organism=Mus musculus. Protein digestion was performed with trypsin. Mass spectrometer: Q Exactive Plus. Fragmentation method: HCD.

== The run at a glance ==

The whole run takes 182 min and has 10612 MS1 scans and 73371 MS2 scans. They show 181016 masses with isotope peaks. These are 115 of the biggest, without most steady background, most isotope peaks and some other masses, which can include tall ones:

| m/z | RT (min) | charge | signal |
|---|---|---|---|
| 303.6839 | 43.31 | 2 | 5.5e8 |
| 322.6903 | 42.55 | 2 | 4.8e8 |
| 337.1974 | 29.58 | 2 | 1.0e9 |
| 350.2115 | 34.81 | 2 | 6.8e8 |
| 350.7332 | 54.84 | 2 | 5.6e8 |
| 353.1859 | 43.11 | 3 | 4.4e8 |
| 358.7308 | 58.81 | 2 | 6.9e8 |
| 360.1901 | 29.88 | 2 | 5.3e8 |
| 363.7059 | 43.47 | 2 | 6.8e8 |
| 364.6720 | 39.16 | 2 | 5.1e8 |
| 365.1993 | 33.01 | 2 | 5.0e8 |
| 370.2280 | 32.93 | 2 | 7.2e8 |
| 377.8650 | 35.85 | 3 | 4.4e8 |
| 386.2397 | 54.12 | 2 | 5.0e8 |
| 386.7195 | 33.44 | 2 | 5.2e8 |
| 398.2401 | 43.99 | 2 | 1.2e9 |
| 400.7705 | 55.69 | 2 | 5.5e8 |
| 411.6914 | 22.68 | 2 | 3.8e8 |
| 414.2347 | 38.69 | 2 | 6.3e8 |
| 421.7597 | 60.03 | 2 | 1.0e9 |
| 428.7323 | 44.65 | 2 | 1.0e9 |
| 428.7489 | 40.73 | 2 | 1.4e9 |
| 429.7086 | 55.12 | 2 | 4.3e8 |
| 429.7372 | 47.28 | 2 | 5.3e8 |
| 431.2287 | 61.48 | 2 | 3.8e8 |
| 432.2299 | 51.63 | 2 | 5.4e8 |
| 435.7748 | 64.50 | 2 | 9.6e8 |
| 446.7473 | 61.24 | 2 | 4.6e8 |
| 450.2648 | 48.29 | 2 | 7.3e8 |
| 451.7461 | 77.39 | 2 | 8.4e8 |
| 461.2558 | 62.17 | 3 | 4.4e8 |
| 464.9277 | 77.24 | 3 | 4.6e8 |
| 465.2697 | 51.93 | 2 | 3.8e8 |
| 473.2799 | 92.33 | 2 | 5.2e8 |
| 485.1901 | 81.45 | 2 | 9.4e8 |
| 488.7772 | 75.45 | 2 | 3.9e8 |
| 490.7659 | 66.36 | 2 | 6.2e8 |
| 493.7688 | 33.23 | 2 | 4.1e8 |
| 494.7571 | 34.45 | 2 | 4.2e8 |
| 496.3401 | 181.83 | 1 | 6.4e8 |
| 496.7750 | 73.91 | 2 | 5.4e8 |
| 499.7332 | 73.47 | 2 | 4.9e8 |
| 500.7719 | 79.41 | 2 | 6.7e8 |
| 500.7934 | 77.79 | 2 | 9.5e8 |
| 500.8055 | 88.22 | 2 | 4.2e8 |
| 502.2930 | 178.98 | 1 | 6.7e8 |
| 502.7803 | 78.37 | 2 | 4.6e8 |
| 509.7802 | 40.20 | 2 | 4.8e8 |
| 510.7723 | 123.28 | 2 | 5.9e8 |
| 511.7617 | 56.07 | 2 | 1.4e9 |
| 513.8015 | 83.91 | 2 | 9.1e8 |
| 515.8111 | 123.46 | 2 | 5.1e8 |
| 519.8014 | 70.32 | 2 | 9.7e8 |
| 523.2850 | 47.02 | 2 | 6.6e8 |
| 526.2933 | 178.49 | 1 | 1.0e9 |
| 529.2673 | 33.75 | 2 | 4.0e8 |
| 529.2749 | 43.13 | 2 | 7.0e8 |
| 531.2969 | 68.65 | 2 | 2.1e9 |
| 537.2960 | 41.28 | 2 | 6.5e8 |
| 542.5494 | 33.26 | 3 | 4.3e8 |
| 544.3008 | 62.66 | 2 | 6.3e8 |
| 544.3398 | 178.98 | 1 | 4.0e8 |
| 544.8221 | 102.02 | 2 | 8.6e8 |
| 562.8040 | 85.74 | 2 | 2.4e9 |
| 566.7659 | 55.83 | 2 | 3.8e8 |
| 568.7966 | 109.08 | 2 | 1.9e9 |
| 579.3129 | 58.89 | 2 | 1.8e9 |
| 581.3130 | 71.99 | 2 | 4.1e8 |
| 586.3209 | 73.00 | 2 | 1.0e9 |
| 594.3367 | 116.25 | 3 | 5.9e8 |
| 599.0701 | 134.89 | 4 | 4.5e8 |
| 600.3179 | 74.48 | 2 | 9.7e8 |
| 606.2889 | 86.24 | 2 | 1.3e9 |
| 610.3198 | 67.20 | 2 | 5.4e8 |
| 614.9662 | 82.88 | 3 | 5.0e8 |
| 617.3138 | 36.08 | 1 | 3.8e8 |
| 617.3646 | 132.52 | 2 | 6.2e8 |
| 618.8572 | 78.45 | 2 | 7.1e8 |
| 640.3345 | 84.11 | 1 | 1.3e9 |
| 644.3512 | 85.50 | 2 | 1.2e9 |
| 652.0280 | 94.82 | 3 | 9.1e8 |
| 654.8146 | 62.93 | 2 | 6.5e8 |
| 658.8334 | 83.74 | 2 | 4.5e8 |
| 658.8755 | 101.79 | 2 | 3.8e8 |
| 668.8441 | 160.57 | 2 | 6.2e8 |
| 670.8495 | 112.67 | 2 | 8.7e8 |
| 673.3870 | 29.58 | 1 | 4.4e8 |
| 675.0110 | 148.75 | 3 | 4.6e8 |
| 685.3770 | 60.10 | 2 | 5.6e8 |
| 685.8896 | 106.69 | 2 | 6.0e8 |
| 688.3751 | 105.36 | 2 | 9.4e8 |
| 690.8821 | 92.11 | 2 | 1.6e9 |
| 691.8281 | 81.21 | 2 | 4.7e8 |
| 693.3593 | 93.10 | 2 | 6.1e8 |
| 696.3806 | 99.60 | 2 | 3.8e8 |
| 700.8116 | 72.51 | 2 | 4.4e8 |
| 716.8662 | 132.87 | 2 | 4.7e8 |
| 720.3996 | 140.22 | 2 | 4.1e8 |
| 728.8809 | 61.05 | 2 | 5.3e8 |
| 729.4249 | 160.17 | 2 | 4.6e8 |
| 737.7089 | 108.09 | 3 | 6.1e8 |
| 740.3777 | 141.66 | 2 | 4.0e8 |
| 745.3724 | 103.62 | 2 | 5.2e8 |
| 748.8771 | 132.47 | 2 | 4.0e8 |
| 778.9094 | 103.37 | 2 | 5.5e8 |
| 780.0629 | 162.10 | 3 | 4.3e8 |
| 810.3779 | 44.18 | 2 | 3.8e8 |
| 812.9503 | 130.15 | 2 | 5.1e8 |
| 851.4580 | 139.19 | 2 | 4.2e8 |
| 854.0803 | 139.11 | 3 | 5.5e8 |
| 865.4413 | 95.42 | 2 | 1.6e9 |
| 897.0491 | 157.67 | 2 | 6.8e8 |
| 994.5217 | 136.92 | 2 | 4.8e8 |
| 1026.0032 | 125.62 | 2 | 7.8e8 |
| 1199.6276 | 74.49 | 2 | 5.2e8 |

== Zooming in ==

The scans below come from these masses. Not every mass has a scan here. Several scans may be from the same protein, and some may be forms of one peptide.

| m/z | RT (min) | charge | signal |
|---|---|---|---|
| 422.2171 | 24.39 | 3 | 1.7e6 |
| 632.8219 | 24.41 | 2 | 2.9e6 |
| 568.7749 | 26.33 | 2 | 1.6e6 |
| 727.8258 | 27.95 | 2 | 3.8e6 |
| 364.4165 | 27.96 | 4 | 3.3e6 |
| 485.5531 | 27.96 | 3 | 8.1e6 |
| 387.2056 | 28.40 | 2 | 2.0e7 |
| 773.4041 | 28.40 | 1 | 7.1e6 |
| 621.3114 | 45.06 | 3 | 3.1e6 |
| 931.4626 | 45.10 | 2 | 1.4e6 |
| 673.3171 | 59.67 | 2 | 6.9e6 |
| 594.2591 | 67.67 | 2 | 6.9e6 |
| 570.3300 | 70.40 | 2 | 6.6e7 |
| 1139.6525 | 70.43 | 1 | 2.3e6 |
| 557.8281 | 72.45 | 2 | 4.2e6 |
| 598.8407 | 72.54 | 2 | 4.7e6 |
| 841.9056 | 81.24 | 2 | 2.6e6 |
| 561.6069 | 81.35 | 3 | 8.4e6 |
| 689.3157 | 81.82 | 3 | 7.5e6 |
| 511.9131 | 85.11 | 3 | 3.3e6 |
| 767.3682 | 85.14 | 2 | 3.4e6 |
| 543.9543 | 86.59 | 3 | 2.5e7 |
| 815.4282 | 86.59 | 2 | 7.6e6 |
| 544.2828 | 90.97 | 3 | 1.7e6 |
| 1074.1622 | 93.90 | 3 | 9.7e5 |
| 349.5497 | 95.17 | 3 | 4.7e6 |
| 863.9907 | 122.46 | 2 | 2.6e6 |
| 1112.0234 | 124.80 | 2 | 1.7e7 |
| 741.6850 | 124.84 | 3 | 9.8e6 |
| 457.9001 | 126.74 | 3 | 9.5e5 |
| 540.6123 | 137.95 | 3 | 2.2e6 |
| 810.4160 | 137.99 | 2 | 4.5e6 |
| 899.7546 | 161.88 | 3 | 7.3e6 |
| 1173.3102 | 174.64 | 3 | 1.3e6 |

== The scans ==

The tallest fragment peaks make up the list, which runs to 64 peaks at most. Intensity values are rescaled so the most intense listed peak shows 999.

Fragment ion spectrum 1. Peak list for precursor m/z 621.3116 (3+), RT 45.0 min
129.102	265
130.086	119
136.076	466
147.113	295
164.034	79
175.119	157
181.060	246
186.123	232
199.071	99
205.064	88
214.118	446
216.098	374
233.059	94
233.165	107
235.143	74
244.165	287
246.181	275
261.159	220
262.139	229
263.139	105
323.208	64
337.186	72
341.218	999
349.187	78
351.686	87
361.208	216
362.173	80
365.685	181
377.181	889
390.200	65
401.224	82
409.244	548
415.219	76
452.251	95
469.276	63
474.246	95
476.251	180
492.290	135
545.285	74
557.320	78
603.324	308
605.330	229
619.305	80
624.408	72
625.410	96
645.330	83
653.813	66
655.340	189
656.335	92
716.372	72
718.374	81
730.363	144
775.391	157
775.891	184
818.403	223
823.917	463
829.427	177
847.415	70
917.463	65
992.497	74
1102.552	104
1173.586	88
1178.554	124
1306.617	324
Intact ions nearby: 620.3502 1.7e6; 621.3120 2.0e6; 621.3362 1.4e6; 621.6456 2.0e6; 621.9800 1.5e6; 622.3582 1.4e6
Fragment annotation: y1 +K = 147.113, y2 +P = 244.165, y3 +P = 341.218, y4 +Q = 469.276, y4 2+ = 235.143, y6 +GE = 655.340, y7 +Y = 818.403, y8 +V = 917.463, y10 +GQ = 1102.552, y11 +A = 1173.586, y15 2+ = 775.391, y16 2+ +P = 823.917, b2 +SQ = 216.098, y1-H2O = 129.102, y1-NH3 = 130.086, y3-H2O = 323.208, y4-NH3 = 452.251, b2-NH3 = 199.071, internal PPAA = 337.186, internal PPAAH = 474.246, internal PPAAHA = 545.285, imm Y = 136.076, y15 2+ iso1 = 775.891
Best candidate: SQPPAAHAGQVYGEQPPK
P(correct): 99%
Could also be: none

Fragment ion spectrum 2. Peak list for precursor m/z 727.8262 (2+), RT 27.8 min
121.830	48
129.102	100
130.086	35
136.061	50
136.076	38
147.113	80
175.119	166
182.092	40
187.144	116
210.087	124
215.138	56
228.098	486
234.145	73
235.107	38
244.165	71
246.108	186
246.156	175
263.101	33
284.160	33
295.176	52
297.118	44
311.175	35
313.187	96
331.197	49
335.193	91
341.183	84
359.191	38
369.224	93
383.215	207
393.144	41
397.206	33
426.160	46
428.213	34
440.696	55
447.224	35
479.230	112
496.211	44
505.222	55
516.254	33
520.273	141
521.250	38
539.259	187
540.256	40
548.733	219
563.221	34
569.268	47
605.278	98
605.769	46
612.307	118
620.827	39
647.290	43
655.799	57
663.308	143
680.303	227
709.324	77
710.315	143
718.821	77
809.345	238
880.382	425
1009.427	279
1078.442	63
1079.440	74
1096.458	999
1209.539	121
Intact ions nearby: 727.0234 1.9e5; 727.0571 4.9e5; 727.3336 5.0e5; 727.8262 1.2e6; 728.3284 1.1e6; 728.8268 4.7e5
Fragment annotation: y1 +R = 175.119, y2 +A = 246.156, y3 +H = 383.215, y4 +H = 520.273, y5 +C(+57.02) = 680.303, y6 +E = 809.345, y7 +A = 880.382, y7 2+ = 440.696, y8 +E = 1009.427, y8 2+ = 505.222, y9 +S = 1096.458, y9 2+ = 548.733, y10 +I = 1209.539, y10 2+ = 605.278, y11 2+ +T = 655.799, b3 +GST = 246.108, b4 +I = 359.191, y8-H2O 2+ = 496.211, y9-H2O = 1078.442, y9-NH3 = 1079.440, y11-NH3 2+ = 647.290, b3-H2O = 228.098, b4-H2O = 341.183, b5-H2O = 428.213, a4 = 331.197, precursor-H2O 2+ = 718.821, internal TI-CO = 187.144, internal TI = 215.138
Best candidate: GSTISEAEC(+57.02)HHAR
P(correct): 99%
Could also be: none

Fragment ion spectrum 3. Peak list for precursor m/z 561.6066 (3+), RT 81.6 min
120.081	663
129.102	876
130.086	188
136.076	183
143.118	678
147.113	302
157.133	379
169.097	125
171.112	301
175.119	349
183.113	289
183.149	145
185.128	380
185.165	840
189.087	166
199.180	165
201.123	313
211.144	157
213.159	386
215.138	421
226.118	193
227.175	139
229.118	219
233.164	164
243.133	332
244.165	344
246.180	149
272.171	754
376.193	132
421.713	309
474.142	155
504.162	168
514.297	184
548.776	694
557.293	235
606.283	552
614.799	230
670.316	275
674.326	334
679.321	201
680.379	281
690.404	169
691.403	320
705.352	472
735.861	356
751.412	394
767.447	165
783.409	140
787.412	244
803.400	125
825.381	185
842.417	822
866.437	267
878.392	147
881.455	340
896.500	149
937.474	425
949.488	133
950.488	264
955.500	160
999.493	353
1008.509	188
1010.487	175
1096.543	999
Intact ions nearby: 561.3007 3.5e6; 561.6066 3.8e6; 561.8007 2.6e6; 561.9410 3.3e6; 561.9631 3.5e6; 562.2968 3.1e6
Fragment annotation: y1 +R = 175.119, y2 +P = 272.171, y4 +LE = 514.297, y5 +C(+57.02) = 674.326, y6 +I = 787.412, y8 +PD = 999.493, y9 +P = 1096.543, y9 2+ = 548.776, b2 +LD = 229.118, b8-H2O = 878.392, a2 = 201.123
Best candidate: LDDDKPPDIC(+57.02)LEPR
P(correct): 99%
Could also be: none

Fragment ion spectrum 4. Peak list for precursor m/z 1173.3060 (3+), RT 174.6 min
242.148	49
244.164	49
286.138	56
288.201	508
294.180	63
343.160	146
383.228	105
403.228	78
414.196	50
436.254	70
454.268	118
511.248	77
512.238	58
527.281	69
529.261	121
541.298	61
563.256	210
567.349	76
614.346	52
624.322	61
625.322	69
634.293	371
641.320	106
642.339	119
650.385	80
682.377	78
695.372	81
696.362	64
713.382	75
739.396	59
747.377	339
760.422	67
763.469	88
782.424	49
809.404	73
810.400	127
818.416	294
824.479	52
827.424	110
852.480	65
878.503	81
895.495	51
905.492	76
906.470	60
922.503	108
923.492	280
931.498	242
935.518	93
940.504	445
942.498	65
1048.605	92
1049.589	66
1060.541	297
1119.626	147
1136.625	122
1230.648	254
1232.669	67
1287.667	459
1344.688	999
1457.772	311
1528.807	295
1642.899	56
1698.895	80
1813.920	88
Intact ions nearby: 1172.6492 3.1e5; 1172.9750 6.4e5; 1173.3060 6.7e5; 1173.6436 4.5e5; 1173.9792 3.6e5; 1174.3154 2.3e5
Fragment annotation: y2 +IR = 288.201, y3 +D = 403.228, y4 +C(+57.02) = 563.256, y5 +A = 634.293, y6 +L = 747.377, y7 +A = 818.416, y8 +L = 931.498, y9 +E = 1060.541, y11 +GL = 1230.648, y12 +G = 1287.667, y13 +G = 1344.688, y14 +L = 1457.772, y15 +A = 1528.807, b5 = 529.261, b6 +I = 642.339, b7 +A = 713.382, b8 +N = 827.424, b9 +L = 940.504, b11 +PV = 1136.625, b5-H2O = 511.248, b5-NH3 = 512.238, b6-NH3 = 625.322, b7-H2O = 695.372, b8-H2O = 809.404, b8-NH3 = 810.400, b9-H2O = 922.503, a6 = 614.346, internal GLA = 242.148, internal IDG = 286.138, internal PVP = 294.180, internal IND = 343.160, internal PTIA = 383.228, internal NDIA = 414.196, internal PTIAAI = 567.349
Best candidate: SVINDIANLPVPTIAAIDGLALGGGLELALAC(+57.02)DIR with an M+2 precursor
P(correct): 99%
Could also be: none

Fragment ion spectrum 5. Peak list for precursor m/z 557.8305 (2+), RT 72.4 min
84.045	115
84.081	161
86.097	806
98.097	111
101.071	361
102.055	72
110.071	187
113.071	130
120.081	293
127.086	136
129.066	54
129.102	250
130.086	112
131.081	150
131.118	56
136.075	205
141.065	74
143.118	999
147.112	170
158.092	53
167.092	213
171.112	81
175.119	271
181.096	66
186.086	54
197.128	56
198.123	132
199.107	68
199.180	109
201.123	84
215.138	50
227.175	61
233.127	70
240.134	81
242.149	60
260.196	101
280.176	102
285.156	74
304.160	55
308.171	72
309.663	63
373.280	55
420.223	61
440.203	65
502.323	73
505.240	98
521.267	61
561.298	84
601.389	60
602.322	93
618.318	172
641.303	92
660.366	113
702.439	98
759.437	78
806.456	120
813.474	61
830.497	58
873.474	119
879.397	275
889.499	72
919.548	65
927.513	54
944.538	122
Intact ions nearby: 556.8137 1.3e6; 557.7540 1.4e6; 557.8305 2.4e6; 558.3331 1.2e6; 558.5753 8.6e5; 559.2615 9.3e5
Fragment annotation: y1 +K = 147.112, y2 +L = 260.196, y3 +I = 373.280, y4 +E = 502.323, y5 +V = 601.389, y6 +T = 702.439, y7 +Q = 830.497, y8 +N = 944.538, b1 +(+57.02)-I = 171.112, b2 +N = 285.156, y1-H2O = 129.102, y1-NH3 = 130.086, y7-NH3 = 813.474, y8-NH3 = 927.513, a1 = 143.118, imm E-H2O = 84.045, imm K-NH3 = 84.081, imm L/I = 86.097, imm Q = 101.071, imm E = 102.055
Best candidate: (+57.02)-INQTVEILK
P(correct): 85%
Could also be: anything else (15%)

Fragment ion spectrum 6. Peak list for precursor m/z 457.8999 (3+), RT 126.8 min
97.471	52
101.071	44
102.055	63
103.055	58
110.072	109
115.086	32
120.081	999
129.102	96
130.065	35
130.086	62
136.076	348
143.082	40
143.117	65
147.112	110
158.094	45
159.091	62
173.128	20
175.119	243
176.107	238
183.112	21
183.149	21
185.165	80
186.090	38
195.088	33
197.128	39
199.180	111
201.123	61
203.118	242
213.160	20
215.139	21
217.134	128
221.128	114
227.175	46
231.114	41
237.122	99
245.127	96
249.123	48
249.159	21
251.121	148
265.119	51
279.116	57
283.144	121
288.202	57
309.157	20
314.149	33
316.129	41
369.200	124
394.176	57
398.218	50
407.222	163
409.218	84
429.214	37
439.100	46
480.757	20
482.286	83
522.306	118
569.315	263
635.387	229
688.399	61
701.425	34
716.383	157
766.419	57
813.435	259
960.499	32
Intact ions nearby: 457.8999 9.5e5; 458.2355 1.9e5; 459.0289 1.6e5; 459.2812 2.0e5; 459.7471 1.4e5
Fragment annotation: y1 +R = 175.119, y3 +GH = 369.200, y4 +L = 482.286, y5 +S = 569.315, y6 +F = 716.383, y7 +P = 813.435, y7 2+ = 407.222, y8 +F = 960.499, y8 2+ = 480.757, b2 +FT = 249.123, y1-NH3 = 158.094, y7-H2O 2+ = 398.218, b2-H2O = 231.114, b3-H2O = 394.176, a2 = 221.128, internal SL-CO = 173.128, internal SL-H2O = 183.112, internal GH = 195.088, internal SL = 201.123, internal FP-CO = 217.134, internal TY-CO = 237.122, internal FP = 245.127, internal TY = 265.119, imm H = 110.072, imm F = 120.081, imm Y = 136.076
Best candidate: FTYFPFSLGHR
P(correct): 99%
Could also be: none

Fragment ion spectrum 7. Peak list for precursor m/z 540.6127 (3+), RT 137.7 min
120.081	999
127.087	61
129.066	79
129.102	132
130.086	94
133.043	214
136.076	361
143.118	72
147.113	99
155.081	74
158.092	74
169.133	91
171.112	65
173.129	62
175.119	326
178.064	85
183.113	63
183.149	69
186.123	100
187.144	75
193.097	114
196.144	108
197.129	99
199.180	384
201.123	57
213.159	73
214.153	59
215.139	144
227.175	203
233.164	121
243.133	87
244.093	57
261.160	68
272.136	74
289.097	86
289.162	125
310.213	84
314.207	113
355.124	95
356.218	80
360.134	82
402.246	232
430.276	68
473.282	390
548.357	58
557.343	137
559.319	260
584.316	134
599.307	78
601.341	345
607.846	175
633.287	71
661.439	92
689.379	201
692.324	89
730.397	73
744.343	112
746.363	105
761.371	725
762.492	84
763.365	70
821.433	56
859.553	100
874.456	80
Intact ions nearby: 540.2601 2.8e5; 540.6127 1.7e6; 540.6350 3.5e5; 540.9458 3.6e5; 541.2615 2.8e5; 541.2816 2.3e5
Fragment annotation: y1 +R = 175.119, y2 +N = 289.162, y3 +L = 402.246, y4 +A = 473.282, y5 +Q = 601.341, y6 +C(+57.02) = 761.371, y7 +I = 874.456, b2 +LL = 227.175, b3 +E = 356.218, b6 +AGD = 599.307, y1-NH3 = 158.092, y2-NH3 = 272.136, y5-NH3 = 584.316, y6-NH3 = 744.343, a2 = 199.180, internal AG = 129.066, internal LE-CO = 215.139, internal FI-CO = 233.164, internal LE = 243.133, internal AGD = 244.093, internal FI = 261.160, internal C(+57.02)Q = 289.097, internal C(+57.02)QA = 360.134, imm F = 120.081, imm C(cam) = 133.043
Best candidate: LLEAGDFIC(+57.02)QALNR
P(correct): 99%
Could also be: none

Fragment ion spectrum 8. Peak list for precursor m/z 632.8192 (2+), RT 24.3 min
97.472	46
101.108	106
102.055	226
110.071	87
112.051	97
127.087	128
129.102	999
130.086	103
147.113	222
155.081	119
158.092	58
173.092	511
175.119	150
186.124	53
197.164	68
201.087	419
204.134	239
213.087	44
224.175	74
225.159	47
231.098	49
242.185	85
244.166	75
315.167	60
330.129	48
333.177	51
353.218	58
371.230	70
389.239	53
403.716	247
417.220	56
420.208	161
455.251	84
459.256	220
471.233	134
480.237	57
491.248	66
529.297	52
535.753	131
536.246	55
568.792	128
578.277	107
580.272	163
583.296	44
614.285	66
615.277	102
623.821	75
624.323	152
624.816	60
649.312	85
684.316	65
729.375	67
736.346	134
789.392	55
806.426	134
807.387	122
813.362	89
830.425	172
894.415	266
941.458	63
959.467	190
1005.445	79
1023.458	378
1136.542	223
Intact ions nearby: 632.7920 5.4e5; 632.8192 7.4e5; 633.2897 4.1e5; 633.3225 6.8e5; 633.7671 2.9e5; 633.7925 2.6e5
Fragment annotation: y1 +K = 147.113, y2 +G = 204.134, y3 +E = 333.177, y4 +S = 420.208, y5 +A = 491.248, y6 +S = 578.277, y7 +A = 649.312, y8 +S = 736.346, y9 +A = 807.387, y10 +S = 894.415, y11 +E = 1023.458, y12 +L = 1136.542, b2 +KL = 242.185, b3 +E = 371.230, b5 +SA = 529.297, y1-H2O = 129.102, y1-NH3 = 130.086, y2-H2O = 186.124, y3-H2O = 315.167, y11-H2O = 1005.445, b2-H2O = 224.175, b2-NH3 = 225.159, b3-H2O = 353.218, a1 = 101.108, precursor-H2O 2+ = 623.821, imm E = 102.055
Best candidate: KLESASASASEGK
P(correct): 90%
Could also be: none

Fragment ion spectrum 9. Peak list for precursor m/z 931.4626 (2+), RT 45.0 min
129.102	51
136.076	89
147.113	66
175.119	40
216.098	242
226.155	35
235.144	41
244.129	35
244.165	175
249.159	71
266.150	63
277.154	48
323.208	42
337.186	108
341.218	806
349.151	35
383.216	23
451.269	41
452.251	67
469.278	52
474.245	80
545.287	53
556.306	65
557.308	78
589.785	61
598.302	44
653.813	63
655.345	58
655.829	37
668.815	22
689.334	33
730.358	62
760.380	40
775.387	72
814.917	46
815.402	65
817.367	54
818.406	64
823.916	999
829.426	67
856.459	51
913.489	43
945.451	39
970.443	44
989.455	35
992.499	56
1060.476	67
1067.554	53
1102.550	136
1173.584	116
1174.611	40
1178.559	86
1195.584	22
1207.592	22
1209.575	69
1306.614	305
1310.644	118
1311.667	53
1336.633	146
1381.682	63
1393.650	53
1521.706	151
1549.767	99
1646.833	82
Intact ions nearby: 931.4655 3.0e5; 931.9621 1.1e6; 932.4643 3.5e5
Same neutral mass as scan 1, in a different charge state and at about the same time. The peaks in common include that scan's y3, y4, y6, y7, y10, y11, y15 2+ and y16 2+.
Fragment annotation: y1 +K = 147.113, y2 +P = 244.165, y3 +P = 341.218, y4 +Q = 469.278, y6 +GE = 655.345, y7 +Y = 818.406, y10 +GQV = 1102.550, y11 +A = 1173.584, y12 +H = 1310.644, y12 2+ = 655.829, y13 +A = 1381.682, y15 +PA = 1549.767, y15 2+ = 775.387, y16 +P = 1646.833, y16 2+ = 823.916, b2 +SQ = 216.098, b7 = 689.334, b8 +A = 760.380, b10 +GQ = 945.451, b12 +VY = 1207.592, b14 +GE = 1393.650, b15 +Q = 1521.706, y1-H2O = 129.102, y2-H2O = 226.155, y3-H2O = 323.208, y4-H2O = 451.269, y4-NH3 = 452.251, y16-H2O 2+ = 814.917, y16-NH3 2+ = 815.402, internal PPA = 266.150, internal PPAA = 337.186, internal PPAAH = 474.245, imm Y = 136.076
Best candidate: SQPPAAHAGQVYGEQPPK
P(correct): 99%
Could also be: none

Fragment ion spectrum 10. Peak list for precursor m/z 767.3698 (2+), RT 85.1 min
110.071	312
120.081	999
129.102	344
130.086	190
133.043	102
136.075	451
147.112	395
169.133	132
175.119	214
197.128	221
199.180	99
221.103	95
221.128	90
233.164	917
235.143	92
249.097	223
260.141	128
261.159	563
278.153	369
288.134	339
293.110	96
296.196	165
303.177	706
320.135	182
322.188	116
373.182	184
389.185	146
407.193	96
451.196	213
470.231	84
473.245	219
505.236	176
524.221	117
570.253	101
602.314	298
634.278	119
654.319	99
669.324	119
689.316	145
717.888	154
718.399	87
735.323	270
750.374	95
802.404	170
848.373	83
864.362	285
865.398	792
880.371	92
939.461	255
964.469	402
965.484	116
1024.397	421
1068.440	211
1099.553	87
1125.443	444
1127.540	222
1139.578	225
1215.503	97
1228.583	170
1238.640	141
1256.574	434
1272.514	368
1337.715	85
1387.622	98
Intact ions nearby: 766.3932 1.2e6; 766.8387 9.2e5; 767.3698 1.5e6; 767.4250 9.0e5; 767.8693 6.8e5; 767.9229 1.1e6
Fragment annotation: y1 +K = 147.112, y2 +M = 278.153, y3 +E = 407.193, y4 +Y = 570.253, y5 +V = 669.324, y11 2+ = 689.316, b3 +RTN(+0.98) = 373.182, b6 +YTI = 750.374, b7 +D = 865.398, b8 +V = 964.469, b9 +Y = 1127.540, b10 +E = 1256.574, b11 +M = 1387.622, y1-H2O = 129.102, y1-NH3 = 130.086, y2-H2O = 260.141, y3-H2O = 389.185, b7-NH3 = 848.373, a10 = 1228.583, imm Y = 136.075
Best candidate: RTN(+0.98)YTIDVYEMK
P(correct): 90%
Could also be: none

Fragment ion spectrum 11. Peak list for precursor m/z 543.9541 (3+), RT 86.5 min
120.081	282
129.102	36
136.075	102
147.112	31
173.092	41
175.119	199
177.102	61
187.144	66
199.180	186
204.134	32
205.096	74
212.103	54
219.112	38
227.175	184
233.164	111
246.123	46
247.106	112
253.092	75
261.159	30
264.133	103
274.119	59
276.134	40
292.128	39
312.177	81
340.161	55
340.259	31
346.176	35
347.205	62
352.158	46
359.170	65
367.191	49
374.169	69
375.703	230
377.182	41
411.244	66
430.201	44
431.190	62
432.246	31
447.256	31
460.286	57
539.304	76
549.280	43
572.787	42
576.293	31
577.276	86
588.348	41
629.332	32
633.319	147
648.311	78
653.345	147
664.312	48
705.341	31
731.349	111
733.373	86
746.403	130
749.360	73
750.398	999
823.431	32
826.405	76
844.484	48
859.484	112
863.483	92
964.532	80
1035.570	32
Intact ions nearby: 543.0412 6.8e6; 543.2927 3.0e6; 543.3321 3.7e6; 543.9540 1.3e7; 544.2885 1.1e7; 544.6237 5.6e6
Fragment annotation: y1 +R = 175.119, y2 +H = 312.177, y3 +V = 411.244, y4 +Q = 539.304, y5 +N = 653.345, y6 +P = 750.398, y6 2+ = 375.703, y7 +L = 863.483, y7 2+ = 432.246, y8 +T = 964.532, y9 +A = 1035.570, b2 +QY = 292.128, y6-NH3 = 733.373, y6-NH3 2+ = 367.191, b2-H2O = 274.119, b3-NH3 = 374.169, b4-NH3 = 431.190, b5-H2O = 577.276, b6-H2O = 648.311, b7-H2O = 749.360, a2 = 264.133, internal AT = 173.092, internal GF-CO = 177.102, internal GF = 205.096, internal PN = 212.103, internal FA = 219.112, internal GFA = 276.134, internal PNQ = 340.161, internal GFAT = 377.182, imm F = 120.081, imm Y = 136.075
Best candidate: QYVGFATLPNQVHR
P(correct): 99%
Could also be: none
Likely interfering peptide: DHVYLQLHHLPPEQLATR (4+, m/z 542.54): b2 = 253.092, y3 = 347.205, b3 = 352.158, y4 = 460.286, y5 = 588.348

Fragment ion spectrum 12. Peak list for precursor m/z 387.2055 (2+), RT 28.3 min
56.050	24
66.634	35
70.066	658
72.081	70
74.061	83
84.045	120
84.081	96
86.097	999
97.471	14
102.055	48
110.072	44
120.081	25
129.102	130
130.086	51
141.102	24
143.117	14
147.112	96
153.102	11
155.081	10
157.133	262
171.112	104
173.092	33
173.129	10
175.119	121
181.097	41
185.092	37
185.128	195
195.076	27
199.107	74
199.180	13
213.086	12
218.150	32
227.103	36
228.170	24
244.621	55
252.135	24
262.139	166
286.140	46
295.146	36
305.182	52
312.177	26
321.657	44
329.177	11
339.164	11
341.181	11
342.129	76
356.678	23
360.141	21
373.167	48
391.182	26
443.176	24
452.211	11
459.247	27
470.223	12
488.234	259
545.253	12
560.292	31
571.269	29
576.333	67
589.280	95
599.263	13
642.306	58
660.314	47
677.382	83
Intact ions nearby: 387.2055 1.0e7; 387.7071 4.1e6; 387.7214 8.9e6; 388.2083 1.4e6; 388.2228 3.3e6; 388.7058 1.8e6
Fragment annotation: y1 +K = 147.112, y2 +D = 262.139, y3 +E = 391.182, y4 +P = 488.234, y4 2+ = 244.621, y5 +T = 589.280, y5 2+ = 295.146, y6 +A = 660.314, b2 +LA = 185.128, y1-H2O = 129.102, y1-NH3 = 130.086, y3-H2O = 373.167, y4-H2O = 470.223, y5-H2O = 571.269, y5-H2O 2+ = 286.140, y6-H2O = 642.306, y6-H2O 2+ = 321.657, a2 = 157.133, internal AT-H2O = 155.081, internal TP-CO = 171.112, internal AT = 173.092, internal TP-H2O = 181.097, internal TP = 199.107, internal PE = 227.103, internal PED = 342.129, internal TPED = 443.176, imm P = 70.066, imm T = 74.061, imm E-H2O = 84.045, imm K-NH3 = 84.081, imm L/I = 86.097, imm E = 102.055
Best candidate: LATPEDK
P(correct): 99%
Could also be: none

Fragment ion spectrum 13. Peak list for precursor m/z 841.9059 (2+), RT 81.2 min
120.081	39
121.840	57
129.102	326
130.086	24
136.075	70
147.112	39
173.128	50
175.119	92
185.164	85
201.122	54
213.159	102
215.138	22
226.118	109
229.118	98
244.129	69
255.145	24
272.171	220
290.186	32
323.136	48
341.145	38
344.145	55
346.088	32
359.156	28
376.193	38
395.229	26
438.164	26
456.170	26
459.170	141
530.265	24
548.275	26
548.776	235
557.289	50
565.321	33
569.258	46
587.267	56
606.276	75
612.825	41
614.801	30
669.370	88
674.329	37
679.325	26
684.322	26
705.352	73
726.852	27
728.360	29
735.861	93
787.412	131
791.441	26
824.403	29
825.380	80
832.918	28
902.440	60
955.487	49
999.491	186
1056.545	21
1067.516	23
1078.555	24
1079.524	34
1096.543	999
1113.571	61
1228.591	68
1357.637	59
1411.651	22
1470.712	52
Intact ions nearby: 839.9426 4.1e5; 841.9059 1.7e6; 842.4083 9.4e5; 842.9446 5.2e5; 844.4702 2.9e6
Same neutral mass as scan 3, at another charge and at about the same time. The peaks in common include scan 3's b2, y1, y2, y5, y6, y8, y9 and y9 2+.
Fragment annotation: y1 +R = 175.119, y2 +P = 272.171, y5 +C(+57.02)LE = 674.329, y6 +I = 787.412, y7 +D = 902.440, y8 +P = 999.491, y9 +P = 1096.543, y9 2+ = 548.776, y10 2+ +K = 612.825, b2 +LD = 229.118, b3 +D = 344.145, b4 +D = 459.170, b5 +K = 587.267, b6 +P = 684.322, b12 = 1411.651, y2-NH3 = 255.145, y9-NH3 = 1079.524, b5-H2O = 569.258, a2 = 201.122, internal DK = 244.129, internal DDD = 346.088, internal DDK = 359.156
Best candidate: LDDDKPPDIC(+57.02)LEPR
P(correct): 99%
Could also be: none

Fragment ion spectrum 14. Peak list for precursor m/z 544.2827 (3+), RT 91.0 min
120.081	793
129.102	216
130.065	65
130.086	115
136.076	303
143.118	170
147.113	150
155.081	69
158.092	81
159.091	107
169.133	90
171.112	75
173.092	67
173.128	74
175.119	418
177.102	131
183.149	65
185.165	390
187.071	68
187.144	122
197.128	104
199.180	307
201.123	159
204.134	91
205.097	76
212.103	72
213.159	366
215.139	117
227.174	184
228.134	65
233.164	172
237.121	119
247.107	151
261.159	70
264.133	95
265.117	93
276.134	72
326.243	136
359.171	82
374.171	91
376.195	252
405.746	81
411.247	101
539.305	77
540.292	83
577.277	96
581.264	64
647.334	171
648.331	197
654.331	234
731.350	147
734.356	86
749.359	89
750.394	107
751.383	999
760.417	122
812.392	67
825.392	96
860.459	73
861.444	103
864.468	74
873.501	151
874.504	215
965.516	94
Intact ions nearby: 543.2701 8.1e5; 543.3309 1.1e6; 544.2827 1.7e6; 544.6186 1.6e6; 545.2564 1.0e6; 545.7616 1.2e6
Against scan 11, the neutral mass is about 0.99 Da heavier. Shared peaks include that scan's y1, y3 and y4. Moved by the same mass, divided by the ion's charge: that scan's y5 to 654.331, y6 to 751.383, y6 2+ to 376.195, y7 to 864.468, y8 to 965.516.
Fragment annotation: y1 +R = 175.119, y3 +VH = 411.247, y4 +Q = 539.305, y5 +N(+0.98) = 654.331, y6 +P = 751.383, y6 2+ = 376.195, y7 +L = 864.468, y8 +T = 965.516, y1-NH3 = 158.092, y6-NH3 = 734.356, b3-NH3 = 374.171, b5-H2O = 577.277, b7-H2O = 749.359, a2 = 264.133, internal GFA = 276.134, imm F = 120.081, imm Y = 136.076
Best candidate: QYVGFATLPN(+0.98)QVHR
P(correct): 55%
Could also be: QYVGFATLPNQ(+0.98)VHR (45%)
The fragments leave the site open.

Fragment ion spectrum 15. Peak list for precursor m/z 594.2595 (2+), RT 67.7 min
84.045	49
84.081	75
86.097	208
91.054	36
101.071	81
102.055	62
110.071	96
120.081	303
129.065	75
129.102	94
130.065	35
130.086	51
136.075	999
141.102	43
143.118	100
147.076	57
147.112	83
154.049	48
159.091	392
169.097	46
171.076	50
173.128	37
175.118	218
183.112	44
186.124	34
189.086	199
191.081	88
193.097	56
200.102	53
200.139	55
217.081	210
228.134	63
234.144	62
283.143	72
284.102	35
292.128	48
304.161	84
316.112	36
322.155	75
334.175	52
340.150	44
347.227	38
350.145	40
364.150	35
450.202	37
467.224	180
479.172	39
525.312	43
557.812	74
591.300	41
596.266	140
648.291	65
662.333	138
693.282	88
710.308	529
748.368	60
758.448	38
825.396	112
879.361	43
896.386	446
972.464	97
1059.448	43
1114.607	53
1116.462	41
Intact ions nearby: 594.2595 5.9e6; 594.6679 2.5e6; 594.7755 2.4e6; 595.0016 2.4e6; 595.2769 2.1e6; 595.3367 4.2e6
Fragment annotation: y1 +R = 175.118, y2 +E = 304.161, y3 +Y = 467.224, y4 +E = 596.266, y5 +N = 710.308, y6 +W = 896.386, y7 +Y = 1059.448, y8 +G = 1116.462, b2 +AG = 129.065, b3 +Y = 292.128, y3-NH3 = 450.202, y5-NH3 = 693.282, y6-NH3 = 879.361, a2 = 101.071, imm E-H2O = 84.045, imm E = 102.055, imm Y = 136.075, imm W = 159.091
Best candidate: AGYWNEYER
P(correct): 99%
Could also be: none
Likely interfering peptide: SEFYADEISK (2+, m/z 594.77): y1 = 147.112, b2 = 217.081, y2 = 234.144, y3 = 347.227, b3 = 364.150, y5 = 591.300, y6 = 662.333, y7 = 825.396, y8 = 972.464

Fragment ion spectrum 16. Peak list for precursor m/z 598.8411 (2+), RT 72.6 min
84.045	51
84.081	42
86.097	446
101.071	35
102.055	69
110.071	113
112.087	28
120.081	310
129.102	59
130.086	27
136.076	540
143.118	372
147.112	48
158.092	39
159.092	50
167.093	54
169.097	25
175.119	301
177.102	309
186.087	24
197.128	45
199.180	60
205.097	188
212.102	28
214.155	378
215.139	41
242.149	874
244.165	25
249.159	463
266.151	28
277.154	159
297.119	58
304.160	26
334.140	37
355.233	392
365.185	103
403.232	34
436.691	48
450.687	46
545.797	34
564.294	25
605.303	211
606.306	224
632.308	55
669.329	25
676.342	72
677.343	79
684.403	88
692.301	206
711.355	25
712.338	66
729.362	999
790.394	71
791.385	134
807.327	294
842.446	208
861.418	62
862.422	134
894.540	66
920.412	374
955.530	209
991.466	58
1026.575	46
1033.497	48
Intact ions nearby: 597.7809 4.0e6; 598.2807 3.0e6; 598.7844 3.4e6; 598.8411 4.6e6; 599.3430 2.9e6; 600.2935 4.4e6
Fragment annotation: y1 +R = 175.119, y7 = 632.308, y8 +P = 729.362, y8 2+ = 365.185, y9 +I = 842.446, y10 +I = 955.530, y11 +A = 1026.575, b2 +(+57.02)-LA = 242.149, b3 +I = 355.233, y1-NH3 = 158.092, y8-H2O = 711.355, y8-NH3 = 712.338, a1 = 143.118, a2 = 214.155, internal PGG = 212.102, imm Q-NH3 = 84.045, imm L/I = 86.097, imm Q = 101.071, imm R-NH3 = 112.087
Best candidate: (+57.02)-LAIIPGGGGTQR
P(correct): 85%
Could also be: anything else (15%)

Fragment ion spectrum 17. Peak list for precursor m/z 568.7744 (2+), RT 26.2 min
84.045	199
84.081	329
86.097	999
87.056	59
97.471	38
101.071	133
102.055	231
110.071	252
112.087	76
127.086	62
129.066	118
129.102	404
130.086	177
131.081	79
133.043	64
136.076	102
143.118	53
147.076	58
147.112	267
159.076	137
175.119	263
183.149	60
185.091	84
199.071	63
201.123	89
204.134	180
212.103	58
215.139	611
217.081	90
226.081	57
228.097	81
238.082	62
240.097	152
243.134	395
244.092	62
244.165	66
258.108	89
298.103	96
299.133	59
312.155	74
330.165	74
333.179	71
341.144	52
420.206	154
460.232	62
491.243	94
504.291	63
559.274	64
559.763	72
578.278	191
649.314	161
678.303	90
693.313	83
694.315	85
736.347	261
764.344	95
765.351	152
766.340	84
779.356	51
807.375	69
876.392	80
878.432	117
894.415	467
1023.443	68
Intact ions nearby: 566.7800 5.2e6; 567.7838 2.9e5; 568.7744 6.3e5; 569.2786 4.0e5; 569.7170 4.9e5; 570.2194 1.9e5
Against scan 8, the neutral mass is about 128.09 Da lighter. The peaks in common include scan 8's y4, y5, y6, y7, y8, y9, y10 and y11. Shifted by that mass: scan 8's b3 to 243.134 (b2 here).
Fragment annotation: y1 +K = 147.112, y2 +G = 204.134, y3 +E = 333.179, y4 +S = 420.206, y5 +A = 491.243, y6 +S = 578.278, y7 +A = 649.314, y8 +S = 736.347, y9 +A = 807.375, y10 +S = 894.415, y11 +E = 1023.443, b2 +LE = 243.134, b3 +S = 330.165, b6 +ASA = 559.274, y1-H2O = 129.102, y1-NH3 = 130.086, y10-H2O = 876.392, b3-H2O = 312.155, a2 = 215.139, precursor-H2O 2+ = 559.763, internal SA-CO = 131.081, internal SA = 159.076, internal ES-H2O = 199.071, internal ES = 217.081, imm E-H2O = 84.045, imm K-NH3 = 84.081, imm L/I = 86.097, imm E = 102.055
Best candidate: LESASASASEGK
P(correct): 99%
Could also be: none

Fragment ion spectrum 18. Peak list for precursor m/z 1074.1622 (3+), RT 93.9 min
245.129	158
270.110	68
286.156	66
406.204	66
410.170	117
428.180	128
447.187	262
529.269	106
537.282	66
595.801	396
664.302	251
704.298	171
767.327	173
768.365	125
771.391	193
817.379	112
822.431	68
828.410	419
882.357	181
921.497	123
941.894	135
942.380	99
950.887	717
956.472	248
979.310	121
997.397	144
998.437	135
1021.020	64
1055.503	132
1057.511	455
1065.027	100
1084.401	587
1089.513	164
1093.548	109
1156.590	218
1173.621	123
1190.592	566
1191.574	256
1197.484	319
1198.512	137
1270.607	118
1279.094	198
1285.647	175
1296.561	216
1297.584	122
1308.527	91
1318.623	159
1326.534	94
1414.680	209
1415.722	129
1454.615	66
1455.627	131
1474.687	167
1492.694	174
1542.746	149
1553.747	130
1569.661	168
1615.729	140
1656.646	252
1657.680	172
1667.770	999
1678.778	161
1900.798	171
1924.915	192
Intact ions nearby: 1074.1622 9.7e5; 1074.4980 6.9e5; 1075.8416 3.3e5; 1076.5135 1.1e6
Fragment annotation: y4 = 537.282, y6 +PH = 771.391, y7 +G = 828.410, y8 +Q = 956.472, y9 +T = 1057.511, y9 2+ = 529.269, y10 +V = 1156.590, y11 +E = 1285.647, y12 +E = 1414.680, y13 +Q = 1542.746, y22 2+ = 1279.094, b5 = 428.180, b7 +VH = 664.302, b11 = 1089.513, b13 +TQ = 1318.623, b15 +SS = 1492.694, b16 +W = 1678.778, y2-NH3 = 286.156, y7-NH3 2+ = 406.204, y22-NH3 2+ = 1270.607, y26-NH3 2+ = 1474.687, b5-H2O = 410.170
Best candidate: (-17.03)-QGSTAVHPQEATQSSWQEEVTQGPHSFQR
P(correct): 99%
Could also be: none

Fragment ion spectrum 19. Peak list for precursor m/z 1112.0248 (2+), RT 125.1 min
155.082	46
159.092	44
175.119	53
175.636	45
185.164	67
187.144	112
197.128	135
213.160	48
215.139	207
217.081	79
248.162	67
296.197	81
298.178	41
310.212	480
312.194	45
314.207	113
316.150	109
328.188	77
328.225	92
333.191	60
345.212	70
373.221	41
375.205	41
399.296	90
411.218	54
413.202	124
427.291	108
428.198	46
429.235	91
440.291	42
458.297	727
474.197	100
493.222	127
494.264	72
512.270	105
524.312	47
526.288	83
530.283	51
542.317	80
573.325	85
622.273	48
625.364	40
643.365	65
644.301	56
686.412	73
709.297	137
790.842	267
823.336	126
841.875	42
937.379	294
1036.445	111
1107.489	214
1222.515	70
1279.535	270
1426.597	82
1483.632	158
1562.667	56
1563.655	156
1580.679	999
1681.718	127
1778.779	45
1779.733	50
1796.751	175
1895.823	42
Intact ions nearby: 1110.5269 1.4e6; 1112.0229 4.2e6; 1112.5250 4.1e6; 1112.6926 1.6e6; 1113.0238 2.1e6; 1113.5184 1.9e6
Fragment annotation: y2 +WK = 333.191, y3 +C(+57.02) = 493.222, y5 +SE = 709.297, y6 +N = 823.336, y7 +N = 937.379, y8 +V = 1036.445, y9 +A = 1107.489, y10 +D = 1222.515, y11 +G = 1279.535, y12 +F = 1426.597, y13 +G = 1483.632, y14 +P = 1580.679, y14 2+ = 790.842, y15 +T = 1681.718, y16 +D = 1796.751, y17 +V = 1895.823, b2 +LT = 215.139, b3 +I = 328.225, b4 +V = 427.291, b5 +D = 542.317, b6 +T = 643.365, y14-H2O = 1562.667, y14-NH3 = 1563.655, y16-NH3 = 1779.733, b2-H2O = 197.128, b3-H2O = 310.212, b5-H2O = 524.312, a2 = 187.144, a4 = 399.296, internal PG = 155.082, internal IV-CO = 185.164, internal IV = 213.160, internal DT = 217.081, internal TIV-H2O = 296.197, internal TIV = 314.207, internal VDT = 316.150, internal IVD = 328.188, internal VDTP = 413.202, internal TIVD = 429.235, internal PGFGD = 474.197, imm W = 159.092
Best candidate: LTIVDTPGFGDAVNNSEC(+57.02)WK
P(correct): 99%
Could also be: none

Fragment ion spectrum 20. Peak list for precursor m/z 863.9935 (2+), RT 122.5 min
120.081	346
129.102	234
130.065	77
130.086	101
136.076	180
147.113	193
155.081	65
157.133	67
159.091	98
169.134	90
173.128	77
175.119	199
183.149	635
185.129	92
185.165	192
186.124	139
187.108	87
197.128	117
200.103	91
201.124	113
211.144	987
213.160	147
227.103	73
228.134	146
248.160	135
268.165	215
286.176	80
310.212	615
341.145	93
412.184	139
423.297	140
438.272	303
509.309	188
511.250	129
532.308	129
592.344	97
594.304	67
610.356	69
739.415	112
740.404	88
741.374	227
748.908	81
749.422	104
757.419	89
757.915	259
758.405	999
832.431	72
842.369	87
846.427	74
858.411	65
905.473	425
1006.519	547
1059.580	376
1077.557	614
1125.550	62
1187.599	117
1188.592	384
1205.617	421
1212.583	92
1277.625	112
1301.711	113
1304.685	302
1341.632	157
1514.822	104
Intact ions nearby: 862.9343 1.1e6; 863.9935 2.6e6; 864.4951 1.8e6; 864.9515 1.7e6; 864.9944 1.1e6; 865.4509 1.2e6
Fragment annotation: y1 +K = 147.113, y2 +T = 248.160, y5 +NAV = 532.308, y7 +PE = 758.405, y8 +F = 905.473, y9 +T = 1006.519, y10 +A = 1077.557, y11 +Q = 1205.617, y12 +V = 1304.685, y14 +PL = 1514.822, y14 2+ = 757.915, b2 +LV = 213.160, b3 +P = 310.212, b4 +L = 423.297, y1-H2O = 129.102, y1-NH3 = 130.086, y7-NH3 = 741.374, y11-H2O = 1187.599, y11-NH3 = 1188.592, y11-H2O 2+ = 594.304, y14-H2O 2+ = 748.908, a2 = 185.165, internal VP-CO = 169.134, internal VT-CO = 173.128, internal PL-CO = 183.149, internal VP = 197.128, internal QA = 200.103, internal VT = 201.124, internal PL = 211.144, internal PE = 227.103, internal VQ = 228.134, internal PEN = 341.145, internal PENA = 412.184, internal PLVQ = 438.272, internal PLVQA = 509.309, internal PENAV = 511.250, internal PLVQAT = 610.356, imm F = 120.081
Best candidate: LVPLVQATFPENAVTK
P(correct): 99%
Could also be: none

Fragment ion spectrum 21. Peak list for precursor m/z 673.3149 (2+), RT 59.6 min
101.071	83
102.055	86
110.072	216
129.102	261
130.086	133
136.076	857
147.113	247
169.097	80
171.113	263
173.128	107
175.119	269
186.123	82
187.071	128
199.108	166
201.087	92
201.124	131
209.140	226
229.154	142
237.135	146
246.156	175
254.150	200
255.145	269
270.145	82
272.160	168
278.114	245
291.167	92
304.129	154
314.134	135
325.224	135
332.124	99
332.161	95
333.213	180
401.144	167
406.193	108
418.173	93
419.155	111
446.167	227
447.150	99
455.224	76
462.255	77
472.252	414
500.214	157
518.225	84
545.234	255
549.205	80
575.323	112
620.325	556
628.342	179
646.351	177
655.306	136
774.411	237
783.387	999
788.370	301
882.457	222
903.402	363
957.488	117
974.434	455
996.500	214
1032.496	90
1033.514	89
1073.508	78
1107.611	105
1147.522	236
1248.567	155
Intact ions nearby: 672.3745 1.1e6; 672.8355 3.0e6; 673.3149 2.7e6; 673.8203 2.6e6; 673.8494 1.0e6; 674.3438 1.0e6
Fragment annotation: y1 +K = 147.113, y3 +SV = 333.213, y4 +E = 462.255, y6 +GT = 620.325, y7 +Y = 783.387, y8 +V = 882.457, y9 +N = 996.500, b2 +EG = 187.071, y1-H2O = 129.102, y1-NH3 = 130.086, y2-NH3 = 229.154, b3-H2O = 332.124, b4-H2O = 446.167, b4-NH3 = 447.150, b5-H2O = 545.234, a1 = 102.055, imm Y = 136.076
Best candidate: EGYNVYGTESVK
P(correct): 99%
Could also be: none
Likely interfering peptide: LGTVADC(+57.02)GVPEAR (2+, m/z 672.83): b2 = 171.113, y1 = 175.119, y2 = 246.156, b3 = 272.160, y4 = 472.252, y6 = 628.342, y7 = 788.370, y8 = 903.402, y9 = 974.434, y10 = 1073.508

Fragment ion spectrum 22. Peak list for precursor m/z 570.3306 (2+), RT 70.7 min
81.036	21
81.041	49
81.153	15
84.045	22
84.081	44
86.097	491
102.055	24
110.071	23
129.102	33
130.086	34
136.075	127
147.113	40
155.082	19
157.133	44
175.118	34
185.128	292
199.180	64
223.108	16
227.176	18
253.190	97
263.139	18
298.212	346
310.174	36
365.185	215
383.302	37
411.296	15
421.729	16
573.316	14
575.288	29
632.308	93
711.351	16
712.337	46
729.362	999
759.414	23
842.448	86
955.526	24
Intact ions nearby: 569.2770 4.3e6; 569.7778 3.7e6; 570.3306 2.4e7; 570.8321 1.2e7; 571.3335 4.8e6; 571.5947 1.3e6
Relative to scan 16, this peptide measures about 57.02 Da lighter. Recurring here: that scan's y1, y7, y8, y8 2+, y9 and y10. Moved by the same mass: scan 16's b2 to 185.128, b3 to 298.212.
Fragment annotation: y1 +R = 175.118, y6 = 575.288, y7 +G = 632.308, y8 +P = 729.362, y8 2+ = 365.185, y9 +I = 842.448, y9 2+ = 421.729, y10 +I = 955.526, b2 +LA = 185.128, b3 +I = 298.212, b4 +I = 411.296, y8-H2O = 711.351, y8-NH3 = 712.337, a2 = 157.133, a4 = 383.302, internal PG = 155.082, internal II-CO = 199.180, internal II = 227.176, imm Q-NH3 = 84.045, imm L/I = 86.097
Best candidate: LAIIPGGGGTQR
P(correct): 99%
Could also be: none

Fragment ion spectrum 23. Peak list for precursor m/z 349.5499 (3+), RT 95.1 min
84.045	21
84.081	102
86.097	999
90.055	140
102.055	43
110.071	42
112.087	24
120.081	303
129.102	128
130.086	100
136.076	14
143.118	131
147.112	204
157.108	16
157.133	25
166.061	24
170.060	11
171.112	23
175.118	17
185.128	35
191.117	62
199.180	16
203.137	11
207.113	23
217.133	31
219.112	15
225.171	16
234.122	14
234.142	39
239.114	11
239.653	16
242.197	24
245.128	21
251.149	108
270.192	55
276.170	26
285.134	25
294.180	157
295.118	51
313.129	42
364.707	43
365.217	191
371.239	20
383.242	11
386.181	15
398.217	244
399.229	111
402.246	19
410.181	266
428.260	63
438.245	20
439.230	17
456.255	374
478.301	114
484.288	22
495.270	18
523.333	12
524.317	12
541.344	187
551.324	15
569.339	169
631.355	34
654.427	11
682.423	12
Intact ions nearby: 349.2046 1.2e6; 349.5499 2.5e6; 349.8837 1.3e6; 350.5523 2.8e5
Fragment annotation: y1 +K = 147.112, y2 +F = 294.180, y3 +A = 365.217, y4 +L = 478.301, y4 2+ = 239.653, b2 +RL = 270.192, b3 +E = 399.229, b4 +G = 456.255, b5 +L = 569.339, b6 +L = 682.423, y1-H2O = 129.102, y1-NH3 = 130.086, b3-H2O 2+ = 191.117, b4-H2O = 438.245, b4-NH3 = 439.230, b5-H2O = 551.324, b5-H2O 2+ = 276.170, a2 = 242.197, a3 = 371.239, a4 = 428.260, a5 = 541.344, a6 = 654.427, internal GL-CO = 143.118, internal LA-CO = 157.133, internal GL = 171.112, internal LA = 185.128, internal AF = 219.112, imm E-H2O = 84.045, imm K-NH3 = 84.081, imm L/I = 86.097, imm E = 102.055, imm R-NH3 = 112.087, imm F = 120.081
Best candidate: RLEGLLAFK
P(correct): 99%
Could also be: none

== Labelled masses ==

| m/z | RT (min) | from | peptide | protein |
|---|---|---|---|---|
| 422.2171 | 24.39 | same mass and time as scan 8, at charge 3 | KLESASASASEGK | Caskin1 |
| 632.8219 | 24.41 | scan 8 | KLESASASASEGK | Caskin1 |
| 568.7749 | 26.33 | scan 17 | LESASASASEGK | Caskin1 |
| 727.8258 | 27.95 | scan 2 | GSTISEAEC(+57.02)HHAR | Phf24 |
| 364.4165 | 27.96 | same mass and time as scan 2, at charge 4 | GSTISEAEC(+57.02)HHAR | Phf24 |
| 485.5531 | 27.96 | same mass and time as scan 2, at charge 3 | GSTISEAEC(+57.02)HHAR | Phf24 |
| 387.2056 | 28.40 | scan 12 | LATPEDK | Septin5 (or a close relative) |
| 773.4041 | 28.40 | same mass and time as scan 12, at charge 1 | LATPEDK | Septin5 (or a close relative) |
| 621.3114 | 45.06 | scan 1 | SQPPAAHAGQVYGEQPPK | Caskin1 |
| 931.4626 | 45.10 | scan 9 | SQPPAAHAGQVYGEQPPK | Caskin1 |
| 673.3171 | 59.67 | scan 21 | EGYNVYGTESVK | Gria3 |
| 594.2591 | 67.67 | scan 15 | AGYWNEYER | Gria3 |
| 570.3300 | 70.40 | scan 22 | LAIIPGGGGTQR | Auh |
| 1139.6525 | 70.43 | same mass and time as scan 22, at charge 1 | LAIIPGGGGTQR | Auh |
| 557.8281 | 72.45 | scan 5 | (+57.02)-INQTVEILK | Septin5 |
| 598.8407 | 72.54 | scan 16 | (+57.02)-LAIIPGGGGTQR | Auh |
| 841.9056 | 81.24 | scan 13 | LDDDKPPDIC(+57.02)LEPR | Phf24 |
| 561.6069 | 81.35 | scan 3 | LDDDKPPDIC(+57.02)LEPR | Phf24 |
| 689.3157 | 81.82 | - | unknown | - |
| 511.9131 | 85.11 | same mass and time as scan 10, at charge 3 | RTN(+0.98)YTIDVYEMK | Gria3 |
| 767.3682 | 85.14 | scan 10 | RTN(+0.98)YTIDVYEMK | Gria3 |
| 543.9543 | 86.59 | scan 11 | QYVGFATLPNQVHR | Septin5 |
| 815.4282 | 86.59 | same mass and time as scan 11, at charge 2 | QYVGFATLPNQVHR | Septin5 |
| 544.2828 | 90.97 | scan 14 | QYVGFATLPN(+0.98)QVHR (site uncertain) | Septin5 |
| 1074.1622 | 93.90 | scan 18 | (-17.03)-QGSTAVHPQEATQSSWQEEVTQGPHSFQR | Ank1 |
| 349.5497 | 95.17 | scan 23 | RLEGLLAFK | Auh |
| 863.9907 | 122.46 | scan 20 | LVPLVQATFPENAVTK | Ank1 |
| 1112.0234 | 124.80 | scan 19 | LTIVDTPGFGDAVNNSEC(+57.02)WK | Septin5 |
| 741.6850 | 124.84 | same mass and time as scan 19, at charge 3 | LTIVDTPGFGDAVNNSEC(+57.02)WK | Septin5 |
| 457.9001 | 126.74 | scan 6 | FTYFPFSLGHR | Cyp46a1 |
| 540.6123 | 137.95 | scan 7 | LLEAGDFIC(+57.02)QALNR | Hmgcl |
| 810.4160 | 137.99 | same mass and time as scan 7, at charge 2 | LLEAGDFIC(+57.02)QALNR | Hmgcl |
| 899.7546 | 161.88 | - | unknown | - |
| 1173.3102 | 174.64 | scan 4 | SVINDIANLPVPTIAAIDGLALGGGLELALAC(+57.02)DIR with an M+2 precursor | Auh |

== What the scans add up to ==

- Scans 1, 8, 9 and 17: 3 peptides of Caskin-1 (Caskin1, Q6P9K8). These scans cover residues 446-476 of its 1431 residues.
- Scans 2, 3 and 13: 2 peptides of PHD finger protein 24 (Phf24, Q80TL4). These scans cover residues 111-124 and 308-320 of its 400 residues.
- Scans 4, 16, 22 and 23: 3 peptides of Methylglutaconyl-CoA hydratase, mitochondrial (Auh, Q9JLZ3). These scans cover residues 138-172, 187-198 and 296-304 of its 314 residues.
- Scans 5, 11, 12, 14 and 19: 4 peptides of Septin-5 (Septin5, Q9Z2Q6). These scans cover residues 11-17, 23-36, 82-90 and 104-123 of its 369 residues. 1 of the peptides could also come from a close relative.
- Scans 10, 15 and 21: 3 peptides of Glutamate receptor 3 (Gria3, Q9Z2W9). These scans cover residues 372-383, 390-398 and 876-887 of its 888 residues.
- Scans 18 and 20: 2 peptides of Ankyrin-1 (Ank1, Q02357). These scans cover residues 1083-1098 and 1695-1723 of its 1862 residues.